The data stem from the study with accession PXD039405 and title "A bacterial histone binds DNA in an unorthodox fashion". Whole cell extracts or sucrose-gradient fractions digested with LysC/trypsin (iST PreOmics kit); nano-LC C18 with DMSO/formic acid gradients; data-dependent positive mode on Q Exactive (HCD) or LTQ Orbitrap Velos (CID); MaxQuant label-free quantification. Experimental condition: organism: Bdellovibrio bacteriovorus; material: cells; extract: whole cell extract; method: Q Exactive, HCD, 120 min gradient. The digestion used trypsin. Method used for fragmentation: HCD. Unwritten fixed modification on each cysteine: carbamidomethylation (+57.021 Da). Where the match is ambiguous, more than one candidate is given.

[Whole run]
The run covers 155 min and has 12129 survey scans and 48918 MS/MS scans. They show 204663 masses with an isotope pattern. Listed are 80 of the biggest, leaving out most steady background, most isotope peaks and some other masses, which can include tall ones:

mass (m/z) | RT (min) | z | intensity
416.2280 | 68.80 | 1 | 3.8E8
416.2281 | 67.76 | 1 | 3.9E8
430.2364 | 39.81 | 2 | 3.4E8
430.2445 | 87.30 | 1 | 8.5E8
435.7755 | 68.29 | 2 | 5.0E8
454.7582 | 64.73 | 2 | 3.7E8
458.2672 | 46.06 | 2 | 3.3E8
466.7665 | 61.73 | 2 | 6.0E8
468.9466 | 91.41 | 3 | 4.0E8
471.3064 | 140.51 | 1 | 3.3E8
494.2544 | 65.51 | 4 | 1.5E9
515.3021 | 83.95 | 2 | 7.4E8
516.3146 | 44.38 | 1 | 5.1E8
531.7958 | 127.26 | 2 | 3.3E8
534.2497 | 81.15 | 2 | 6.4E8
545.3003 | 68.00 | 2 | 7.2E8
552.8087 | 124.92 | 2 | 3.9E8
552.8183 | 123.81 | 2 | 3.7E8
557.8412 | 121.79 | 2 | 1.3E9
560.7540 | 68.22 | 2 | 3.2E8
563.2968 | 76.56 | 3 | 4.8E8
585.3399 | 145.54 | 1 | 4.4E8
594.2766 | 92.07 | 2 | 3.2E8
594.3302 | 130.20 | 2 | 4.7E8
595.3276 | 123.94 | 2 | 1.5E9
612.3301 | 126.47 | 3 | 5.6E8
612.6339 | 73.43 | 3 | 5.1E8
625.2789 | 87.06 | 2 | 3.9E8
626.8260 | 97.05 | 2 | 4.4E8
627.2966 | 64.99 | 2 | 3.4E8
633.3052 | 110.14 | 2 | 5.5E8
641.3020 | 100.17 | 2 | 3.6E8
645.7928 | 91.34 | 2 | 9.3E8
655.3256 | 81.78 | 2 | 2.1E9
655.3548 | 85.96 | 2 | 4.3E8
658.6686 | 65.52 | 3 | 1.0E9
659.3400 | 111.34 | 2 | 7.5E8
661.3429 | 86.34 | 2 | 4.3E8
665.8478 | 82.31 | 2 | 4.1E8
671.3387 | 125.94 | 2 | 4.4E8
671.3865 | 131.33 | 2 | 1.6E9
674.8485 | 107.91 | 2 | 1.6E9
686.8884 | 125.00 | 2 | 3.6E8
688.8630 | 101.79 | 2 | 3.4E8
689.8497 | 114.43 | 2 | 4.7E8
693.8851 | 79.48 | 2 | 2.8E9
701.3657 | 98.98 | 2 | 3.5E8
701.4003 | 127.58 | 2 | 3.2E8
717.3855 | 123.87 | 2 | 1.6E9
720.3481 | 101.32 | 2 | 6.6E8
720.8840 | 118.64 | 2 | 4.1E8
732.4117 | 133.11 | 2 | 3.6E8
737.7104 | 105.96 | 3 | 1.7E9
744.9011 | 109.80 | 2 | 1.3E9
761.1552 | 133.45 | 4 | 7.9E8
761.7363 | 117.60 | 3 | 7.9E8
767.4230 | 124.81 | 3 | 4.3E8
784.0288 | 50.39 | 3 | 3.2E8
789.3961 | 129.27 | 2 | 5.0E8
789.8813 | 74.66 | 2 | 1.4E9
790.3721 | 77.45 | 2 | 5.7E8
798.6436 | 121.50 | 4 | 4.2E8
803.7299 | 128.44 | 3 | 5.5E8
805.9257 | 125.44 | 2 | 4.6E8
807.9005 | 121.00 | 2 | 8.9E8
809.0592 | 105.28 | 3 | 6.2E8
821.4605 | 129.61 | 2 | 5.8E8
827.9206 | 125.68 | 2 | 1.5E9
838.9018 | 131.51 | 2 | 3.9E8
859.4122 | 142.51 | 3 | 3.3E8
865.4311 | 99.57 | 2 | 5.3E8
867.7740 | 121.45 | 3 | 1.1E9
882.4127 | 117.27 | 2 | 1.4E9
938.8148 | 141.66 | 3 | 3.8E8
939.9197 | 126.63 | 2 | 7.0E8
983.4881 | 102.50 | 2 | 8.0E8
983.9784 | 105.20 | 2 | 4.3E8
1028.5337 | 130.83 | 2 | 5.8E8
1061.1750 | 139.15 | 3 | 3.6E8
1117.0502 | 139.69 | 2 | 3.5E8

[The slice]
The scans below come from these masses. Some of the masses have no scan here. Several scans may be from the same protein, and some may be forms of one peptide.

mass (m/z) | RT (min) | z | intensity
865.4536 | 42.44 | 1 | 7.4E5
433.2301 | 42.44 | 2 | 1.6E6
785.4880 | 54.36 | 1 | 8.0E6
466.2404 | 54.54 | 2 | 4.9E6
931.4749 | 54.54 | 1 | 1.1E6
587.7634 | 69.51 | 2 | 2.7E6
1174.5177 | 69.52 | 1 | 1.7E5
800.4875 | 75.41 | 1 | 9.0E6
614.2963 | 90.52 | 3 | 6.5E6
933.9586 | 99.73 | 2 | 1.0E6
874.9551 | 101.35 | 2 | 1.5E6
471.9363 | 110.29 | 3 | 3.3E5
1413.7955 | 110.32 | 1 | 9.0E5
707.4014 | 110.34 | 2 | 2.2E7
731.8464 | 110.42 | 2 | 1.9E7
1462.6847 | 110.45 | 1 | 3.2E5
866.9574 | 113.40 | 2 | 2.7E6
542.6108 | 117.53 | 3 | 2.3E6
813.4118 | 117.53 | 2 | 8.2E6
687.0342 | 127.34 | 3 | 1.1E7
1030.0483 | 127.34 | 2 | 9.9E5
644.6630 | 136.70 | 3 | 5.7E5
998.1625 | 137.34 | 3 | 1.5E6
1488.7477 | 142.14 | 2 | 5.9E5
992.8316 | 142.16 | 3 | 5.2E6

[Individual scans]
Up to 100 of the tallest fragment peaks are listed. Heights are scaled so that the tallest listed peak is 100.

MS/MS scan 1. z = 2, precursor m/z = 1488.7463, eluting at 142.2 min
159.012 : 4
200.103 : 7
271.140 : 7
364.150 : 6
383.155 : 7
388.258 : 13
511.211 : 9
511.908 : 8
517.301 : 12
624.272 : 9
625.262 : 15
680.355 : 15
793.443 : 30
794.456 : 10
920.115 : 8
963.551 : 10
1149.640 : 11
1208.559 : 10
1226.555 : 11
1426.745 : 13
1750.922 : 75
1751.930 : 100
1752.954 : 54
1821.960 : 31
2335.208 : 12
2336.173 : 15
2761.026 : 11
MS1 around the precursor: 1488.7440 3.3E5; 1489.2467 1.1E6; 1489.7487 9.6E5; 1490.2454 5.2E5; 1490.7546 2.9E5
Assigned peaks:
  388.26 y4
  517.30 y5
  680.36 y6
  793.44 y7
  963.55 y9
  1426.75 y13
  1750.92 y16
  1821.96 y17
  2335.21 y22
  200.10 b2
  271.14 b3
  1226.56 b12
  511.21 b5-NH3
  624.27 b6-H2O
  625.26 b6-NH3
  1208.56 b12-H2O
  364.15 int. YEA
  1751.93 y16 isotope
Possible identities: {"QAAQENPTDSLAPNLMFNAAVLYEALGK": 0.90}

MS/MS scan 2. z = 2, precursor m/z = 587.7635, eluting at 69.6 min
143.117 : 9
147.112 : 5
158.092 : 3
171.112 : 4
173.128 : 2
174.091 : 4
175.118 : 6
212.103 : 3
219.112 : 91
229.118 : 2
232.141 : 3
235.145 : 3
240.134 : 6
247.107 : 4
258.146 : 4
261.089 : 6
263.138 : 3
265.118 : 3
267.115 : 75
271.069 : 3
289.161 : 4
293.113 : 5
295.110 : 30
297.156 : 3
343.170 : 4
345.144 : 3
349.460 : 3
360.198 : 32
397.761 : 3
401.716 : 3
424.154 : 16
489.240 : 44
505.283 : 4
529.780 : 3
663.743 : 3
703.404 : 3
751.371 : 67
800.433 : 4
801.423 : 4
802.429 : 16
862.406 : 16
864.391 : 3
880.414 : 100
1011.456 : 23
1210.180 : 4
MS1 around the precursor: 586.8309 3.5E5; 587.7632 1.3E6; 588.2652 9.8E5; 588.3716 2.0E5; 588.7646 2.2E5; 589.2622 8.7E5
Assigned peaks:
  175.12 y1
  232.14 y2
  289.16 y3
  360.20 y4
  489.24 y5
  751.37 y7
  880.41 y8
  1011.46 y9
  295.11 b2
  424.15 b3
  158.09 y1-NH3
  343.17 y4-NH3
  862.41 y8-H2O
  267.12 a2
  229.12 int. VE
  235.15 int. YV-CO
  261.09 int. ME
  263.14 int. YV
  265.12 int. EY-CO
  293.11 int. EY
Possible identities: {"YMEYVEAGGR": 0.99}

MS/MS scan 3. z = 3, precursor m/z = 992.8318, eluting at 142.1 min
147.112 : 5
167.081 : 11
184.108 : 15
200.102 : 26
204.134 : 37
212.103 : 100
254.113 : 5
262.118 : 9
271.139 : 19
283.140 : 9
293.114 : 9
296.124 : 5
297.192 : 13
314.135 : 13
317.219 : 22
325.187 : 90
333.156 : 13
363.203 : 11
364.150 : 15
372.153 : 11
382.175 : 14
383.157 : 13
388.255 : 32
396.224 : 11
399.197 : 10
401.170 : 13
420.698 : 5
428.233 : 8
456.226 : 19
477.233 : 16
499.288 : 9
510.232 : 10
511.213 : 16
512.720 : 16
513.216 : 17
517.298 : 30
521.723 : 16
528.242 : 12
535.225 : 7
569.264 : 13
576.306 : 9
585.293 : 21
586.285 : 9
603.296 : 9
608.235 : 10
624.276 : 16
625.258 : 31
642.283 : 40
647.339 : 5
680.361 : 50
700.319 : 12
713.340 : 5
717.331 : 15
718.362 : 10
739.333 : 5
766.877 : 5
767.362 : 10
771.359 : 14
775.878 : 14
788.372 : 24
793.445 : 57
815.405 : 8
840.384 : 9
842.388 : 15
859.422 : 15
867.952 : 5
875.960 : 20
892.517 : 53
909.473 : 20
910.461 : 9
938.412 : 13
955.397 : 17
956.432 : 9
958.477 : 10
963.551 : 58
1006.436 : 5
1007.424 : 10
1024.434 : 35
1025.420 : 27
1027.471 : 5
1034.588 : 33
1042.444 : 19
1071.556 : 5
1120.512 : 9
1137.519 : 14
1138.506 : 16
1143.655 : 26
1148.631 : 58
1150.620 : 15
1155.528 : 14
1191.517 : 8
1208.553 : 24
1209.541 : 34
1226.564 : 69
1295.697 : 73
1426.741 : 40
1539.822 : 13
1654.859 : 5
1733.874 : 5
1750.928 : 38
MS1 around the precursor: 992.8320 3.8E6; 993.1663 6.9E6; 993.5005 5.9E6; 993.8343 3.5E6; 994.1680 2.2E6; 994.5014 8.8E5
Same neutral mass as scan 1, at another charge and at about the same time. Recurring here: scan 1's b12, y4, y5, y6, y7, y9, y13 and y16.
Assigned peaks:
  147.11 y1
  204.13 y2
  317.22 y3
  388.26 y4
  517.30 y5
  680.36 y6
  793.45 y7
  892.52 y8
  963.55 y9
  1034.59 y10
  1148.63 y11
  1295.70 y12
  1426.74 y13
  1539.82 y14
  1750.93 y16
  875.96 y16++
  200.10 b2
  271.14 b3
  399.20 b4
  528.24 b5
  642.28 b6
  739.33 b7
  840.38 b8
  1042.44 b10
  1155.53 b11
  1226.56 b12
  499.29 y5-H2O
  254.11 b3-NH3
  382.18 b4-NH3
  510.23 b5-H2O
  511.21 b5-NH3
  624.28 b6-H2O
  625.26 b6-NH3
  1024.43 b10-H2O
  1025.42 b10-NH3
  1137.52 b11-H2O
  1138.51 b11-NH3
  1208.55 b12-H2O
  1209.54 b12-NH3
  184.11 int. NP-CO
  212.10 int. NP
  262.12 int. FN
  283.14 int. APN
  293.11 int. YE
  296.12 int. PTD-H2O
  314.14 int. PTD
  325.19 int. PNL
  333.16 int. FNA
  364.15 int. YEA
  372.15 int. QEN
  396.22 int. LAPN
  401.17 int. PTDS
  456.23 int. PNLM
  477.23 int. LYEA
  603.30 int. PNLMF
Possible identities: {"QAAQENPTDSLAPNLMFNAAVLYEALGK": 0.99}

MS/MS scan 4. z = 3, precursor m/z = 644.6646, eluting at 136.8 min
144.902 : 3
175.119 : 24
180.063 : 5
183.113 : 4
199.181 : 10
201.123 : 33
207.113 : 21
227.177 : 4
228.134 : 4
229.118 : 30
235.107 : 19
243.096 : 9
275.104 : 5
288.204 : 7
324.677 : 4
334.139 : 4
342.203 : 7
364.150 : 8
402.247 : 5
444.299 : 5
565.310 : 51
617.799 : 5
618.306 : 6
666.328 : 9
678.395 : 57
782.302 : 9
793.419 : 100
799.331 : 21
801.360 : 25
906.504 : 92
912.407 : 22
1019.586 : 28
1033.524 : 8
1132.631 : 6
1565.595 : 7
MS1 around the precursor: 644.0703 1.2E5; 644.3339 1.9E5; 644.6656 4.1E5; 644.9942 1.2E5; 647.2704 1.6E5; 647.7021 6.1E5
Assigned peaks:
  175.12 y1
  288.20 y2
  402.25 y3
  565.31 y4
  678.40 y5
  793.42 y6
  906.50 y7
  1019.59 y8
  235.11 b2
  364.15 b3
  799.33 b7
  912.41 b8
  782.30 b7-NH3
  207.11 a2
  199.18 int. LL-CO
  201.12 int. LD-CO
  227.18 int. LL
  228.13 int. NL
  229.12 int. LD
  342.20 int. LLD
Possible identities: {"YAEYSANLLLDIYNLR isolated at M+1": 0.85, "YAEYSAN[Deamidated]LLLDIYNLR": 0.05}
The 1 Da shift has two readings: isotope or deamidation.

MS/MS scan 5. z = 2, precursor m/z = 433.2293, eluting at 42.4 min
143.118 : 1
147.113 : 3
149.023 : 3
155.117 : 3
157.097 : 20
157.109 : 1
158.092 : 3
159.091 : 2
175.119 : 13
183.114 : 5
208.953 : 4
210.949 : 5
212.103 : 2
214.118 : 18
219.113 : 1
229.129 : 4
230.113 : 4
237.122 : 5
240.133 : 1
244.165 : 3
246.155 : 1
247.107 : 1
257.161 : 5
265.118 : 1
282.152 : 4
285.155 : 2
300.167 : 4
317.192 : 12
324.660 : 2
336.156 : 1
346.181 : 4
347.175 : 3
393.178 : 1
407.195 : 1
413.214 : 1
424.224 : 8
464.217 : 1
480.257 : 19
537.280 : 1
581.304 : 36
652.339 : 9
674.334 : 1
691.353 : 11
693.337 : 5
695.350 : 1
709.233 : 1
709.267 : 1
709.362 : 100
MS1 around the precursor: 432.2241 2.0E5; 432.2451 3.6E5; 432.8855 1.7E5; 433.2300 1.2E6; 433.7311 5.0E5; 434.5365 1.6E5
Assigned peaks:
  175.12 y1
  246.16 y2
  317.19 y3
  480.26 y4
  581.30 y5
  652.34 y6
  709.36 y7
  157.10 b2
  214.12 b3
  285.16 b4
  157.11 y1-H2O
  158.09 y1-NH3
  229.13 y2-NH3
  300.17 y3-NH3
  282.15 y5-H2O++
  346.18 y7-H2O++
  257.16 a4
  424.22 precursor-H2O++
  212.10 int. GAT-H2O
  230.11 int. GAT
  237.12 int. TY-CO
  247.11 int. TY-H2O
  265.12 int. TY
  336.16 int. ATY
  393.18 int. GATY
  407.20 int. ATYA
Possible identities: {"GVGATYAAR": 0.99}

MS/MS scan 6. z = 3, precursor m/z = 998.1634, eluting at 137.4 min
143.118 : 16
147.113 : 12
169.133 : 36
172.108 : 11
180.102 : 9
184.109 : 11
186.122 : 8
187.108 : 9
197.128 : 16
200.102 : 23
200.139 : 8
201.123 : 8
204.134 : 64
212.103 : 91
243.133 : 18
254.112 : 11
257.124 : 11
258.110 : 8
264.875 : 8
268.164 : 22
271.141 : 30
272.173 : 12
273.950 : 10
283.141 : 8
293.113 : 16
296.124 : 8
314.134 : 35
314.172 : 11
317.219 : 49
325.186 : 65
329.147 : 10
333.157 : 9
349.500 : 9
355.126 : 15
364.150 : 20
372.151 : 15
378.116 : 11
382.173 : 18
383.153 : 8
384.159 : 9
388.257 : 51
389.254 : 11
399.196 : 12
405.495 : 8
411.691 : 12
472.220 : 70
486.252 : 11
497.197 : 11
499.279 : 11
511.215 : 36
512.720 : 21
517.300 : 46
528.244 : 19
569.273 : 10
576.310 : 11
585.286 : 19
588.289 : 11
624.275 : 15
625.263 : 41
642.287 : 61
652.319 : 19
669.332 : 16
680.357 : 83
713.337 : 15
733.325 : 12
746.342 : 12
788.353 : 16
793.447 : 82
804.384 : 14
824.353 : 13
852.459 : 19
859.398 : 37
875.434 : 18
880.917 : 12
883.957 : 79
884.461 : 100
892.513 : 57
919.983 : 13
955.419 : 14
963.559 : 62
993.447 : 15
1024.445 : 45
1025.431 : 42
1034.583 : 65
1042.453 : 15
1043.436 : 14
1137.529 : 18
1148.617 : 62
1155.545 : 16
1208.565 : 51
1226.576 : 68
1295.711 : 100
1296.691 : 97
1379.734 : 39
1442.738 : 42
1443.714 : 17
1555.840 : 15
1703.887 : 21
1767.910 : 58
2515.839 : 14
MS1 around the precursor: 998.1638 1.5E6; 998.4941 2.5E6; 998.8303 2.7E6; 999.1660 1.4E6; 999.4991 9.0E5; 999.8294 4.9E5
Against scan 1, the neutral mass is about 15.99 Da heavier. Shared peaks include scan 1's b2, b3, b12, y4, y5, y6, y7 and y9. Shifted by that mass: scan 1's y13 to 1442.74.
Assigned peaks:
  147.11 y1
  204.13 y2
  317.22 y3
  388.26 y4
  517.30 y5
  680.36 y6
  793.45 y7
  892.51 y8
  963.56 y9
  1034.58 y10
  1148.62 y11
  1295.71 y12
  1442.74 y13
  1555.84 y14
  883.96 y16++
  200.10 b2
  271.14 b3
  399.20 b4
  528.24 b5
  642.29 b6
  955.42 b9
  1042.45 b10
  1155.55 b11
  1226.58 b12
  187.11 y2-NH3
  186.12 y4-NH3++
  499.28 y5-H2O
  875.43 y16-NH3++
  254.11 b3-NH3
  382.17 b4-NH3
  511.22 b5-NH3
  624.28 b6-H2O
  625.26 b6-NH3
  1024.45 b10-H2O
  1025.43 b10-NH3
  1137.53 b11-H2O
  1208.57 b12-H2O
  172.11 a2
  184.11 int. NP-CO
  201.12 int. SL
  212.10 int. NP
  257.12 int. NAA
  258.11 int. QE
  283.14 int. APN
  293.11 int. YE
  296.12 int. PTD-H2O
  314.13 int. PTD
  314.17 int. EAL
  325.19 int. PNL
  329.15 int. AQE
  333.16 int. FNA
  364.15 int. YEA
  372.15 int. QEN
  472.22 int. PNLM[Oxidation]
  585.29 int. PTDSLA
  884.46 y16++ isotope
Possible identities: {"QAAQENPTDSLAPNLM[Oxidation]FNAAVLYEALGK": 0.99}

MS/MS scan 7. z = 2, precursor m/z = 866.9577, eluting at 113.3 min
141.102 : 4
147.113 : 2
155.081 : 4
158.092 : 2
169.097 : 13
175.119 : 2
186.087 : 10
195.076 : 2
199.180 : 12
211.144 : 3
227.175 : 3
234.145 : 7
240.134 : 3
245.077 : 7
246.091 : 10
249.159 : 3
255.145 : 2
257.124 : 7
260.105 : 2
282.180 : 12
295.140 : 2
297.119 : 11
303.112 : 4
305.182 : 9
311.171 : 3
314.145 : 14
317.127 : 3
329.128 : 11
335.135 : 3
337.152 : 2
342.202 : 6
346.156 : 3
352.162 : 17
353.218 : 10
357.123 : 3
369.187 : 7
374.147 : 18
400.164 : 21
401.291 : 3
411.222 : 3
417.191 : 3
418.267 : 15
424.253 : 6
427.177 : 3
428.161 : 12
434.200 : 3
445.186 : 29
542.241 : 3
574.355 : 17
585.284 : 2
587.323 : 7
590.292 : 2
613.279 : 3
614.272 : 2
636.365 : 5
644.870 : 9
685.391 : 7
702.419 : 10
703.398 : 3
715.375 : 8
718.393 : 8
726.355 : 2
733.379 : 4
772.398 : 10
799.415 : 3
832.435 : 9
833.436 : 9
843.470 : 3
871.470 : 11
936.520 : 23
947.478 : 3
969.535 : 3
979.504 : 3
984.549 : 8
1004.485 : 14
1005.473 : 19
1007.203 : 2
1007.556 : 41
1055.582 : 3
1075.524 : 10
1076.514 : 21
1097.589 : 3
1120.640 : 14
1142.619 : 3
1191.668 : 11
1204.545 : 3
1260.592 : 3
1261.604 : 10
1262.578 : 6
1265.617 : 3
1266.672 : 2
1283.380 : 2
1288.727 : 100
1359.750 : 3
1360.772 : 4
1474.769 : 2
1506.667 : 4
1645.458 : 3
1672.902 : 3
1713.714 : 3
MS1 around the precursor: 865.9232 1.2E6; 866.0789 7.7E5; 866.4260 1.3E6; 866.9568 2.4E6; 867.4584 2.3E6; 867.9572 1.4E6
Assigned peaks:
  147.11 y1
  234.15 y2
  305.18 y3
  418.27 y4
  574.36 y6
  702.42 y7
  936.52 y9
  1007.56 y10
  1120.64 y11
  1191.67 y12
  1288.73 y13
  644.87 y13++
  1359.75 y14
  260.11 b3
  374.15 b4
  445.19 b5
  542.24 b6
  613.28 b7
  726.36 b8
  685.39 y7-NH3
  636.37 y13-NH3++
  357.12 b4-NH3
  427.18 b5-H2O
  428.16 b5-NH3
  346.16 a4
  417.19 a5
  585.28 a7
  141.10 int. AP-CO
  158.09 int. NA-CO
  169.10 int. AP
  186.09 int. NA
  240.13 int. APA
  246.09 int. MN
  282.18 int. PAI
  303.11 int. GMN
  317.13 int. MNA
  353.22 int. APAI
  424.25 int. PAIAA
  587.32 int. PAIAAY
Possible identities: {"AGMNAPAIAAYQGVLASK": 0.99}

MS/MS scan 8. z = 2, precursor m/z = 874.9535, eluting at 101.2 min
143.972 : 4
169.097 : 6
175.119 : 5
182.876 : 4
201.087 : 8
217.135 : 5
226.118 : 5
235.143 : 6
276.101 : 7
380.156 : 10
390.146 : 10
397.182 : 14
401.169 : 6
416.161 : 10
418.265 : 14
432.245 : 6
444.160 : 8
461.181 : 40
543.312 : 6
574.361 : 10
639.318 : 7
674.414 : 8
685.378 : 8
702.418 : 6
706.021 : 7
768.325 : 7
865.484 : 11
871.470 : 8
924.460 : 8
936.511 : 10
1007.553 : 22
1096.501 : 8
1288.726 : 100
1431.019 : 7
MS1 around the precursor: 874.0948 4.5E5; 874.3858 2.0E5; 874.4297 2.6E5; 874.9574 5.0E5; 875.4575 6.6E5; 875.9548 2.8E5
Compared with scan 7, the neutral mass is about 15.99 Da heavier. Shared peaks include scan 7's y4, y6, y7, y9, y10 and y13. Shifted by that mass: scan 7's b3 to 276.10, b4 to 390.15, b5 to 461.18.
Assigned peaks:
  418.27 y4
  574.36 y6
  702.42 y7
  865.48 y8
  936.51 y9
  1007.55 y10
  1288.73 y13
  276.10 b3
  390.15 b4
  461.18 b5
  685.38 y7-NH3
  397.18 b5-CH4SO
  444.16 b5-NH3
  169.10 int. AP
Possible identities: {"AGM[Oxidation]NAPAIAAYQGVLASK": 0.99}

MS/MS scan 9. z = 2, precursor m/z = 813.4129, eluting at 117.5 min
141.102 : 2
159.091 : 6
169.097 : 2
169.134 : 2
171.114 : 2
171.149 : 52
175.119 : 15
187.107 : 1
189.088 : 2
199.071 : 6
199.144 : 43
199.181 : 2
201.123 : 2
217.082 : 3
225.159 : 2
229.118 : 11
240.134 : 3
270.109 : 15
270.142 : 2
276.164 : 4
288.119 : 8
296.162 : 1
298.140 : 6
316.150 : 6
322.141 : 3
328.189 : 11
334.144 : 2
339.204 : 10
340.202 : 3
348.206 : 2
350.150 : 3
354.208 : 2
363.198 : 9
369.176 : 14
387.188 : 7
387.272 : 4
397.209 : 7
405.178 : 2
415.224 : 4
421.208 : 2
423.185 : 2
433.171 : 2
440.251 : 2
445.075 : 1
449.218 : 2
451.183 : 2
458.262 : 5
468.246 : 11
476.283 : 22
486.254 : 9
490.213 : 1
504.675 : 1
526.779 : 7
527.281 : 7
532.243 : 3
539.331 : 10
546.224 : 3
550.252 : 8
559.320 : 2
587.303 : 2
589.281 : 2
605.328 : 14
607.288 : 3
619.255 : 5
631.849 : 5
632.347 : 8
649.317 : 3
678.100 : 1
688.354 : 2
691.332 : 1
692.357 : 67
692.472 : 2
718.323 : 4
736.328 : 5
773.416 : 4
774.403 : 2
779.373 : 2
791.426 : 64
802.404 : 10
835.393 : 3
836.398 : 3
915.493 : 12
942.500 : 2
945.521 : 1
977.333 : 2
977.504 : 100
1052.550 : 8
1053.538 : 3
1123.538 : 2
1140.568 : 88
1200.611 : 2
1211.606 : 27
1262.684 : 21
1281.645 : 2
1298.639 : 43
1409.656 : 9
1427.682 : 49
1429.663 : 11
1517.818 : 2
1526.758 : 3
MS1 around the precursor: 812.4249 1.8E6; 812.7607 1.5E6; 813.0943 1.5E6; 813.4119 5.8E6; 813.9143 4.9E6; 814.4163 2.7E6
Assigned peaks:
  175.12 y1
  276.16 y2
  363.20 y3
  476.28 y4
  605.33 y5
  692.36 y6
  791.43 y7
  977.50 y8
  1140.57 y9
  1211.61 y10
  1298.64 y11
  1427.68 y12
  1526.76 y13
  199.14 b2
  328.19 b3
  486.25 b5
  649.32 b6
  835.39 b7
  773.42 y7-H2O
  774.40 y7-NH3
  1123.54 y9-NH3
  397.21 b4-H2O
  468.25 b5-H2O
  171.15 a2
  458.26 a5
  169.10 int. VS-H2O
  187.11 int. VS
  189.09 int. ST
  199.07 int. ES-H2O
  201.12 int. LS
  217.08 int. ES
  229.12 int. VE
  270.11 int. ESA-H2O
  288.12 int. ESA
  298.14 int. VES-H2O
  316.15 int. VES
  322.14 int. SAY
  350.15 int. YW
  387.19 int. VESA
  449.22 int. YWV
  451.18 int. ESAY
  159.09 Imm-W
  836.40 b7 isotope
Possible identities: {"VVESAYWVSELSTR": 0.99}

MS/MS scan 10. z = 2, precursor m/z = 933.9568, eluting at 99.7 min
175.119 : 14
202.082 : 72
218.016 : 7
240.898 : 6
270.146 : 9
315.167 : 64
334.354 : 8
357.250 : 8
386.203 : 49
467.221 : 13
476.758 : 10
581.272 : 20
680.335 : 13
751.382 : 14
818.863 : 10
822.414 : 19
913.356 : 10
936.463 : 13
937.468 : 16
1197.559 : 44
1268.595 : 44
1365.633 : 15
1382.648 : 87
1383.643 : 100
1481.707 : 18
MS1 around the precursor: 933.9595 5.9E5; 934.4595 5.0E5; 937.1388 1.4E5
Assigned peaks:
  175.12 y1
  467.22 y3
  581.27 y4
  680.34 y5
  751.38 y6
  822.41 y7
  936.46 y8
  1197.56 y10
  1268.60 y11
  1382.65 y12
  1481.71 y13
  202.08 b2
  315.17 b3
  386.20 b4
  1365.63 y12-NH3
  1383.64 b14-NH3
Possible identities: {"SNLAVNANFNAAVNYER": 0.99}

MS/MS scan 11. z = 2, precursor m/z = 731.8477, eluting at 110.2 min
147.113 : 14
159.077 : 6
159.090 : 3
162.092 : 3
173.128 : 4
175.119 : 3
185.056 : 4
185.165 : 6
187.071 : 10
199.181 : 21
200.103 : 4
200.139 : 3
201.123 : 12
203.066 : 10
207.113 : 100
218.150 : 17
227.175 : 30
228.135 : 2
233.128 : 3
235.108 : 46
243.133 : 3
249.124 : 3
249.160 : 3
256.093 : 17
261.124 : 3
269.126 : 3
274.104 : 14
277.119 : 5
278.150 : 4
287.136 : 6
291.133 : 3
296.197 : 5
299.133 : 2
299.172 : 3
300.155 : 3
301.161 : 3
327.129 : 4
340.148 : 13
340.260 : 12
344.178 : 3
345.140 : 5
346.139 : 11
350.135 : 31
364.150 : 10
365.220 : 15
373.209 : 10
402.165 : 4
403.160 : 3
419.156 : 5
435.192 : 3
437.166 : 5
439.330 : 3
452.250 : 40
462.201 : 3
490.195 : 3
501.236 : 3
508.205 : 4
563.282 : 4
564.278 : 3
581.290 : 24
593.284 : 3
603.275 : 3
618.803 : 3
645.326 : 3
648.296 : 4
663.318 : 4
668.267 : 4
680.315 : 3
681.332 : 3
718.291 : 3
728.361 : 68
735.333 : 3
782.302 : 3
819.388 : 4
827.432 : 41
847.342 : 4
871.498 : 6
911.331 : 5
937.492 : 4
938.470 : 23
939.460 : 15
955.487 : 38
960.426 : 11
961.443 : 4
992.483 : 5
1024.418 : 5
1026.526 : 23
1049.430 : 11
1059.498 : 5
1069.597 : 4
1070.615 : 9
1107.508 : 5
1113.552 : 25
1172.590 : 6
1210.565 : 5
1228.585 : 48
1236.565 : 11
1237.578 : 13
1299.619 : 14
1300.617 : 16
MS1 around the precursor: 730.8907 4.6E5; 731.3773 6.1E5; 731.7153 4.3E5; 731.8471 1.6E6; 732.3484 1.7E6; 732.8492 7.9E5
Assigned peaks:
  147.11 y1
  218.15 y2
  365.22 y3
  452.25 y4
  581.29 y5
  728.36 y6
  827.43 y7
  955.49 y8
  1026.53 y9
  1113.55 y10
  1228.59 y11
  1299.62 y12
  235.11 b2
  350.14 b3
  437.17 b4
  508.21 b5
  735.33 b7
  200.14 y2-H2O
  201.12 y2-NH3
  563.28 y5-H2O
  938.47 y8-NH3
  1210.57 y11-H2O
  419.16 b4-H2O
  490.20 b5-H2O
  207.11 a2
  159.08 int. SA
  185.06 int. DS-H2O
  187.07 int. AD
  200.10 int. AQ
  203.07 int. DS
  228.14 int. QV
  249.12 int. FE-CO
  256.09 int. ADS-H2O
  269.13 int. SAQ-H2O
  274.10 int. ADS
  277.12 int. FE
  287.14 int. SAQ
  299.17 int. AQV
  345.14 int. ADSA
  346.14 int. FES-H2O
  364.15 int. FES
  402.17 int. DSAQ
  1300.62 y12 isotope
Possible identities: {"YADSAQVFESFAK": 0.99}

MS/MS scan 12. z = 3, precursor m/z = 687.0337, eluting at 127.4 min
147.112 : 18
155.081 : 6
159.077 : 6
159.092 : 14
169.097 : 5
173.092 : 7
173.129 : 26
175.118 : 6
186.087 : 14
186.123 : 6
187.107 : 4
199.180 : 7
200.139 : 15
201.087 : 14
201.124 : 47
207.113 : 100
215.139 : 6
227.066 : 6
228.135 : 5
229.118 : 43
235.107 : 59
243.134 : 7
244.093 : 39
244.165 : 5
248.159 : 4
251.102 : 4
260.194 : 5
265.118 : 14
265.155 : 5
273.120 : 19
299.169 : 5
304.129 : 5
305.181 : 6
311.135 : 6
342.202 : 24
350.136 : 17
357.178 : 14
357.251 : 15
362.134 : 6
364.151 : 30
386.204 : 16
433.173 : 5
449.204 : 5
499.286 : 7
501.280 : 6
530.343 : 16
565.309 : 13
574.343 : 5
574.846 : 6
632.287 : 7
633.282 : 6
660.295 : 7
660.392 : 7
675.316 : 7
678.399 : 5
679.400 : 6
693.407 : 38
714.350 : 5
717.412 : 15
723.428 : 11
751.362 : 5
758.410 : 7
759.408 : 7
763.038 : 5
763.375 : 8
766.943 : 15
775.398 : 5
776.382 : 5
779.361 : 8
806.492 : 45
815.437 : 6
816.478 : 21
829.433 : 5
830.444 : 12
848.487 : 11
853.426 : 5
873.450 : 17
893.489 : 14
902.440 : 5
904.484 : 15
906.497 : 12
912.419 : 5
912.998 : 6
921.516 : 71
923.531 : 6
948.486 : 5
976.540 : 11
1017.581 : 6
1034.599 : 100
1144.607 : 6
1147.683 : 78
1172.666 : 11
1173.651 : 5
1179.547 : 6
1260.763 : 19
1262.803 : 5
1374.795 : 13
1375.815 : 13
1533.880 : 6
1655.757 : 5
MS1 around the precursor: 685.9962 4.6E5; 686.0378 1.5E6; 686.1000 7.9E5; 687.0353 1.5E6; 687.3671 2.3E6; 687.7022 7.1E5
Assigned peaks:
  147.11 y1
  530.34 y4
  693.41 y5
  806.49 y6
  921.52 y7
  1034.60 y8
  1147.68 y9
  574.34 y9++
  1260.76 y10
  1374.80 y11
  723.43 y12++
  766.94 y13++
  848.49 y14++
  913.00 y15++
  235.11 b2
  364.15 b3
  912.42 b8
  200.14 y3-NH3++
  904.48 y7-NH3
  1017.58 y8-NH3
  679.40 y11-NH3++
  948.49 b16-NH3++
  207.11 a2
  159.08 int. SA
  173.09 int. AE-CO
  186.09 int. AN
  201.09 int. AE
  201.12 int. LD-CO
  228.14 int. NL
  229.12 int. LD
  251.10 int. YS
  273.12 int. SAN
  299.17 int. ANL
  342.20 int. LLD
  386.20 int. SANL
  574.85 y9++ isotope
Possible identities: {"YAEYSANLLLDIYNLRK": 0.99}

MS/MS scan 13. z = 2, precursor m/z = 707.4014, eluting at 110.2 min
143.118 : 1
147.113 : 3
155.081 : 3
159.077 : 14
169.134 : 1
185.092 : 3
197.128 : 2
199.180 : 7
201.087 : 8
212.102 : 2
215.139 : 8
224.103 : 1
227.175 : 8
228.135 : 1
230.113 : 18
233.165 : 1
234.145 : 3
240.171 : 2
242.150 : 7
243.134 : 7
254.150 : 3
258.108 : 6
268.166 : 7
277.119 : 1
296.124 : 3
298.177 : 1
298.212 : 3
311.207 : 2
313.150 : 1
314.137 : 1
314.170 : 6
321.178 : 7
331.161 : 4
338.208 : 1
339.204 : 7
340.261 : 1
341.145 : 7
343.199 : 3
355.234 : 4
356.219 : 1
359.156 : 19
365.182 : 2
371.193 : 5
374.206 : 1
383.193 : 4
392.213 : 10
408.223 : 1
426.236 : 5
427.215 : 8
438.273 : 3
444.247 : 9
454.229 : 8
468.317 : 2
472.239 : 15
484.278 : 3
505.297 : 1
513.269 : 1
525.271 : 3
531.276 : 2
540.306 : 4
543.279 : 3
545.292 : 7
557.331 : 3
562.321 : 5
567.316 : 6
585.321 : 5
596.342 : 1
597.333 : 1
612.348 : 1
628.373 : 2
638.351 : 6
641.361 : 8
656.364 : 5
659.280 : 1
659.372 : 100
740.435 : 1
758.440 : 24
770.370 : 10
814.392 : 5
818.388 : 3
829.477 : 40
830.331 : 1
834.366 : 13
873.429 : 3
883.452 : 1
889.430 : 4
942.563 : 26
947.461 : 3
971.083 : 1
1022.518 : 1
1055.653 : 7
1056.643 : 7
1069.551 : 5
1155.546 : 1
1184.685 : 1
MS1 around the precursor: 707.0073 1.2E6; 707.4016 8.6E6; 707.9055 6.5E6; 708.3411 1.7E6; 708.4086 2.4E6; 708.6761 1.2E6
Assigned peaks:
  147.11 y1
  234.15 y2
  321.18 y3
  392.21 y4
  505.30 y5
  562.32 y6
  659.37 y7
  758.44 y8
  829.48 y9
  942.56 y10
  1055.65 y11
  1184.69 y12
  628.37 y13++
  159.08 b2
  230.11 b3
  359.16 b4
  472.24 b5
  585.32 b6
  656.36 b7
  374.21 y4-H2O
  545.29 y6-NH3
  641.36 y7-H2O
  740.44 y8-H2O
  212.10 b3-H2O
  341.15 b4-H2O
  454.23 b5-H2O
  567.32 b6-H2O
  638.35 b7-H2O
  331.16 a4
  444.25 a5
  557.33 a6
  155.08 int. PG
  169.13 int. VP-CO
  197.13 int. VP
  199.18 int. LL-CO
  201.09 int. AE
  215.14 int. EL-CO
  227.18 int. LL
  242.15 int. GIA
  243.13 int. EL
  254.15 int. VPG
  258.11 int. GAE
  268.17 int. AVP
  298.21 int. LLA
  314.17 int. AEL
  338.21 int. ELL-H2O
  339.20 int. PGIA
  356.22 int. ELL
  371.19 int. GAEL
  426.24 int. PGIAS
  513.27 int. PGIASS
Possible identities: {"TGAELLAVPGIASSK": 0.99}

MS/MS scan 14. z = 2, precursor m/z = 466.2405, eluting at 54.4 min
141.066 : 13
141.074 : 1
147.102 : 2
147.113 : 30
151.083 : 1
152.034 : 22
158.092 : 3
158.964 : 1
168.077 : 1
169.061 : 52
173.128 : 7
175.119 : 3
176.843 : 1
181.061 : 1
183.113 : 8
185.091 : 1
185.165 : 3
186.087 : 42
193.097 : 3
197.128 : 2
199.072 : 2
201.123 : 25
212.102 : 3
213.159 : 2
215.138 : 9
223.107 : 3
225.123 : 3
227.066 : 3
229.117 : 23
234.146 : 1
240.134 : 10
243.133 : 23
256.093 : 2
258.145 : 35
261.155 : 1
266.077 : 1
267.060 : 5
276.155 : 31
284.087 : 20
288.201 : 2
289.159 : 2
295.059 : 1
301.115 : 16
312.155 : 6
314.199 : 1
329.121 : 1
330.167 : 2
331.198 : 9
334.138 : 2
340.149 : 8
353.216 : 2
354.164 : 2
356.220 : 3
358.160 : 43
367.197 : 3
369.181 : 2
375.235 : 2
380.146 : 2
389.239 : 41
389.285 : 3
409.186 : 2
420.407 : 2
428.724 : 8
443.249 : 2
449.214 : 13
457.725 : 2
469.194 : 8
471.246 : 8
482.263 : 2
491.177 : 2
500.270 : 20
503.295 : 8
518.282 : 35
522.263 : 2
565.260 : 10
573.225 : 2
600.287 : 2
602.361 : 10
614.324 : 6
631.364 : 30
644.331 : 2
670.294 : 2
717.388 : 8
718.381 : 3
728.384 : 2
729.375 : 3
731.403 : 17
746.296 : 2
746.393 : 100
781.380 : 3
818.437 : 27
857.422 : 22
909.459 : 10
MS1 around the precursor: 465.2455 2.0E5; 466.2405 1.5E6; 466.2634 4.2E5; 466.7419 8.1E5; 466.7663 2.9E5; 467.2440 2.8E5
Assigned peaks:
  147.11 y1
  276.16 y2
  389.24 y3
  518.28 y4
  631.36 y5
  746.39 y6
  186.09 b2
  301.12 b3
  258.15 y2-H2O
  500.27 y4-H2O
  728.38 y6-H2O
  857.42 y7-NH3
  428.72 y7-H2O++
  168.08 b2-H2O
  169.06 b2-NH3
  284.09 b3-NH3
  158.09 a2
  457.73 precursor-NH3++
  201.12 int. DL-CO
  215.14 int. LE-CO
  225.12 int. LE-H2O
  229.12 int. DL
  243.13 int. LE
  340.15 int. DLE-H2O
  356.22 int. LEL
  358.16 int. DLE
  471.25 int. DLEL
Possible identities: {"GQDLELEK": 0.99}

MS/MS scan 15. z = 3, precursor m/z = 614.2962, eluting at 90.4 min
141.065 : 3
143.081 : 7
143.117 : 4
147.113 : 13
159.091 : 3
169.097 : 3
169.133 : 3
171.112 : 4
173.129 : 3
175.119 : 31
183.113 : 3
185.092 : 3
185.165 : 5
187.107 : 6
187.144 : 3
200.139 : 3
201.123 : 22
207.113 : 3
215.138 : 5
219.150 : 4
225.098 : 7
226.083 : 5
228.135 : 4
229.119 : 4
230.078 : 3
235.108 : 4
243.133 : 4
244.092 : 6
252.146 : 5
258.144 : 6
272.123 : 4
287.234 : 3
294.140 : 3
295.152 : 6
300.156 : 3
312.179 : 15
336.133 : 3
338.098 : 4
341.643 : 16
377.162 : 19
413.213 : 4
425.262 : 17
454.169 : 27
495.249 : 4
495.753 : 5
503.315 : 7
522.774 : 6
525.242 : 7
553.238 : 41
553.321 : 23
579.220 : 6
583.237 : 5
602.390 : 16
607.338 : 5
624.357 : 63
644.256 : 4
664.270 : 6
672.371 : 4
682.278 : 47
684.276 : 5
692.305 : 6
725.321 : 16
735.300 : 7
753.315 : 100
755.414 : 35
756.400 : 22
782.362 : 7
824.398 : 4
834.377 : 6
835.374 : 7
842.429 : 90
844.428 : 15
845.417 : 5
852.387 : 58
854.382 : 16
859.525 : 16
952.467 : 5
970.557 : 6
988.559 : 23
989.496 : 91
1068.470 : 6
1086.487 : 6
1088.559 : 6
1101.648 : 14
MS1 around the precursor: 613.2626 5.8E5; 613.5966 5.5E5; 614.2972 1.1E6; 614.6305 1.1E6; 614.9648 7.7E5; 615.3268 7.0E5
Assigned peaks:
  175.12 y1
  312.18 y2
  425.26 y3
  553.32 y4
  624.36 y5
  842.43 y7
  989.50 y8
  495.25 y8++
  1088.56 y9
  225.10 b2
  454.17 b4
  553.24 b5
  682.28 b6
  341.64 b6++
  753.32 b7
  377.16 b7++
  852.39 b8
  1086.49 b10
  295.15 y2-NH3
  607.34 y5-NH3
  664.27 b6-H2O
  735.30 b7-H2O
  834.38 b8-H2O
  1068.47 b10-H2O
  525.24 a5
  725.32 a7
  143.12 int. AV-CO
  171.11 int. AV
  201.12 int. VE-CO
  207.11 int. FS-CO
  229.12 int. VE
  230.08 int. DN
  235.11 int. FS
  300.16 int. VEA
  495.75 y8++ isotope
Possible identities: {"HSDNVEAVFSMAQIHR": 0.99}

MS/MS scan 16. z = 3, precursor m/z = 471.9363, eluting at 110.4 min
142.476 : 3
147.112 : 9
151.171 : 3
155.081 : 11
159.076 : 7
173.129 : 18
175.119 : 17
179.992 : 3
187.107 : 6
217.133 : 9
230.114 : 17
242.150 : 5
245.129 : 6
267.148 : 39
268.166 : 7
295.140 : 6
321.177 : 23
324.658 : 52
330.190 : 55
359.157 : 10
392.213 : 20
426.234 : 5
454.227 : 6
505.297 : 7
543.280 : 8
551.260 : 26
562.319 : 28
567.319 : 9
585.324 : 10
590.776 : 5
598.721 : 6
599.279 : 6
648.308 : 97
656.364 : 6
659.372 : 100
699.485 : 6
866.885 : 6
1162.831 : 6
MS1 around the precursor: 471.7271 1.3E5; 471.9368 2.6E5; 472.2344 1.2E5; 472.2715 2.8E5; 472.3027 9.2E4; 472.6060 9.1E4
Same neutral mass as scan 13, at another charge and at about the same time. Shared peaks include that scan's b6, b7, y1, y3, y4, y5, y6 and y7.
Assigned peaks:
  147.11 y1
  321.18 y3
  392.21 y4
  505.30 y5
  562.32 y6
  659.37 y7
  330.19 y7++
  159.08 b2
  230.11 b3
  359.16 b4
  585.32 b6
  656.36 b7
  454.23 b5-H2O
  567.32 b6-H2O
  155.08 int. PG
  242.15 int. GIA
  268.17 int. AVP
  426.23 int. PGIAS
Possible identities: {"TGAELLAVPGIASSK": 0.99}

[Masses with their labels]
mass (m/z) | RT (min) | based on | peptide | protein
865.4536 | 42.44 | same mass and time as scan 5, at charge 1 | GVGATYAAR | agmU
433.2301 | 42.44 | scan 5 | GVGATYAAR | agmU
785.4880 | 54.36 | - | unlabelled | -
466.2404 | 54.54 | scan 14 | GQDLELEK | agmU
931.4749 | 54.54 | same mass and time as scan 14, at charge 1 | GQDLELEK | agmU
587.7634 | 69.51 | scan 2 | YMEYVEAGGR | agmU
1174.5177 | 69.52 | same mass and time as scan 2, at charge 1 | YMEYVEAGGR | agmU
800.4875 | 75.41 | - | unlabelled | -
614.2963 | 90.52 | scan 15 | HSDNVEAVFSMAQIHR | agmU
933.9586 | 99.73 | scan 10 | SNLAVNANFNAAVNYER | agmU
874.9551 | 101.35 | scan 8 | AGM[Oxidation]NAPAIAAYQGVLASK | agmU
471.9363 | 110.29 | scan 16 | TGAELLAVPGIASSK | agmU
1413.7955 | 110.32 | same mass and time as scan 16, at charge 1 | TGAELLAVPGIASSK | agmU
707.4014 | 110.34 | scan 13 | TGAELLAVPGIASSK | agmU
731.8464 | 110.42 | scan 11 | YADSAQVFESFAK | agmU
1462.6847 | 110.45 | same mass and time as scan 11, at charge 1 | YADSAQVFESFAK | agmU
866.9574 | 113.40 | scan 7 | AGMNAPAIAAYQGVLASK | agmU
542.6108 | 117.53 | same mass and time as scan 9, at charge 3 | VVESAYWVSELSTR | agmU
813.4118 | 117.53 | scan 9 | VVESAYWVSELSTR | agmU
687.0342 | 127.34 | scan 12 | YAEYSANLLLDIYNLRK | agmU
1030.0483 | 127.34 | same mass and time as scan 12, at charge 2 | YAEYSANLLLDIYNLRK | agmU
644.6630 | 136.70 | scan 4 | YAEYSANLLLDIYNLR isolated at M+1 | agmU
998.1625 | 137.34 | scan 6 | QAAQENPTDSLAPNLM[Oxidation]FNAAVLYEALGK | agmU
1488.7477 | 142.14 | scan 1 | QAAQENPTDSLAPNLMFNAAVLYEALGK | agmU
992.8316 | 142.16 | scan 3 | QAAQENPTDSLAPNLMFNAAVLYEALGK | agmU

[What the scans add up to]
- Scans 1, 2, 3, 4, 5, 6, 7, 8, 9, 10, 11, 12, 13, 14, 15 and 16: 12 peptides of Adventurous gliding motility protein U (agmU, Q6MPL7). These scans cover residues 624-640, 648-662, 679-686, 688-700, 705-739, 773-800, 818-833, 845-854, 859-872 and 899-907 of its 1066 residues.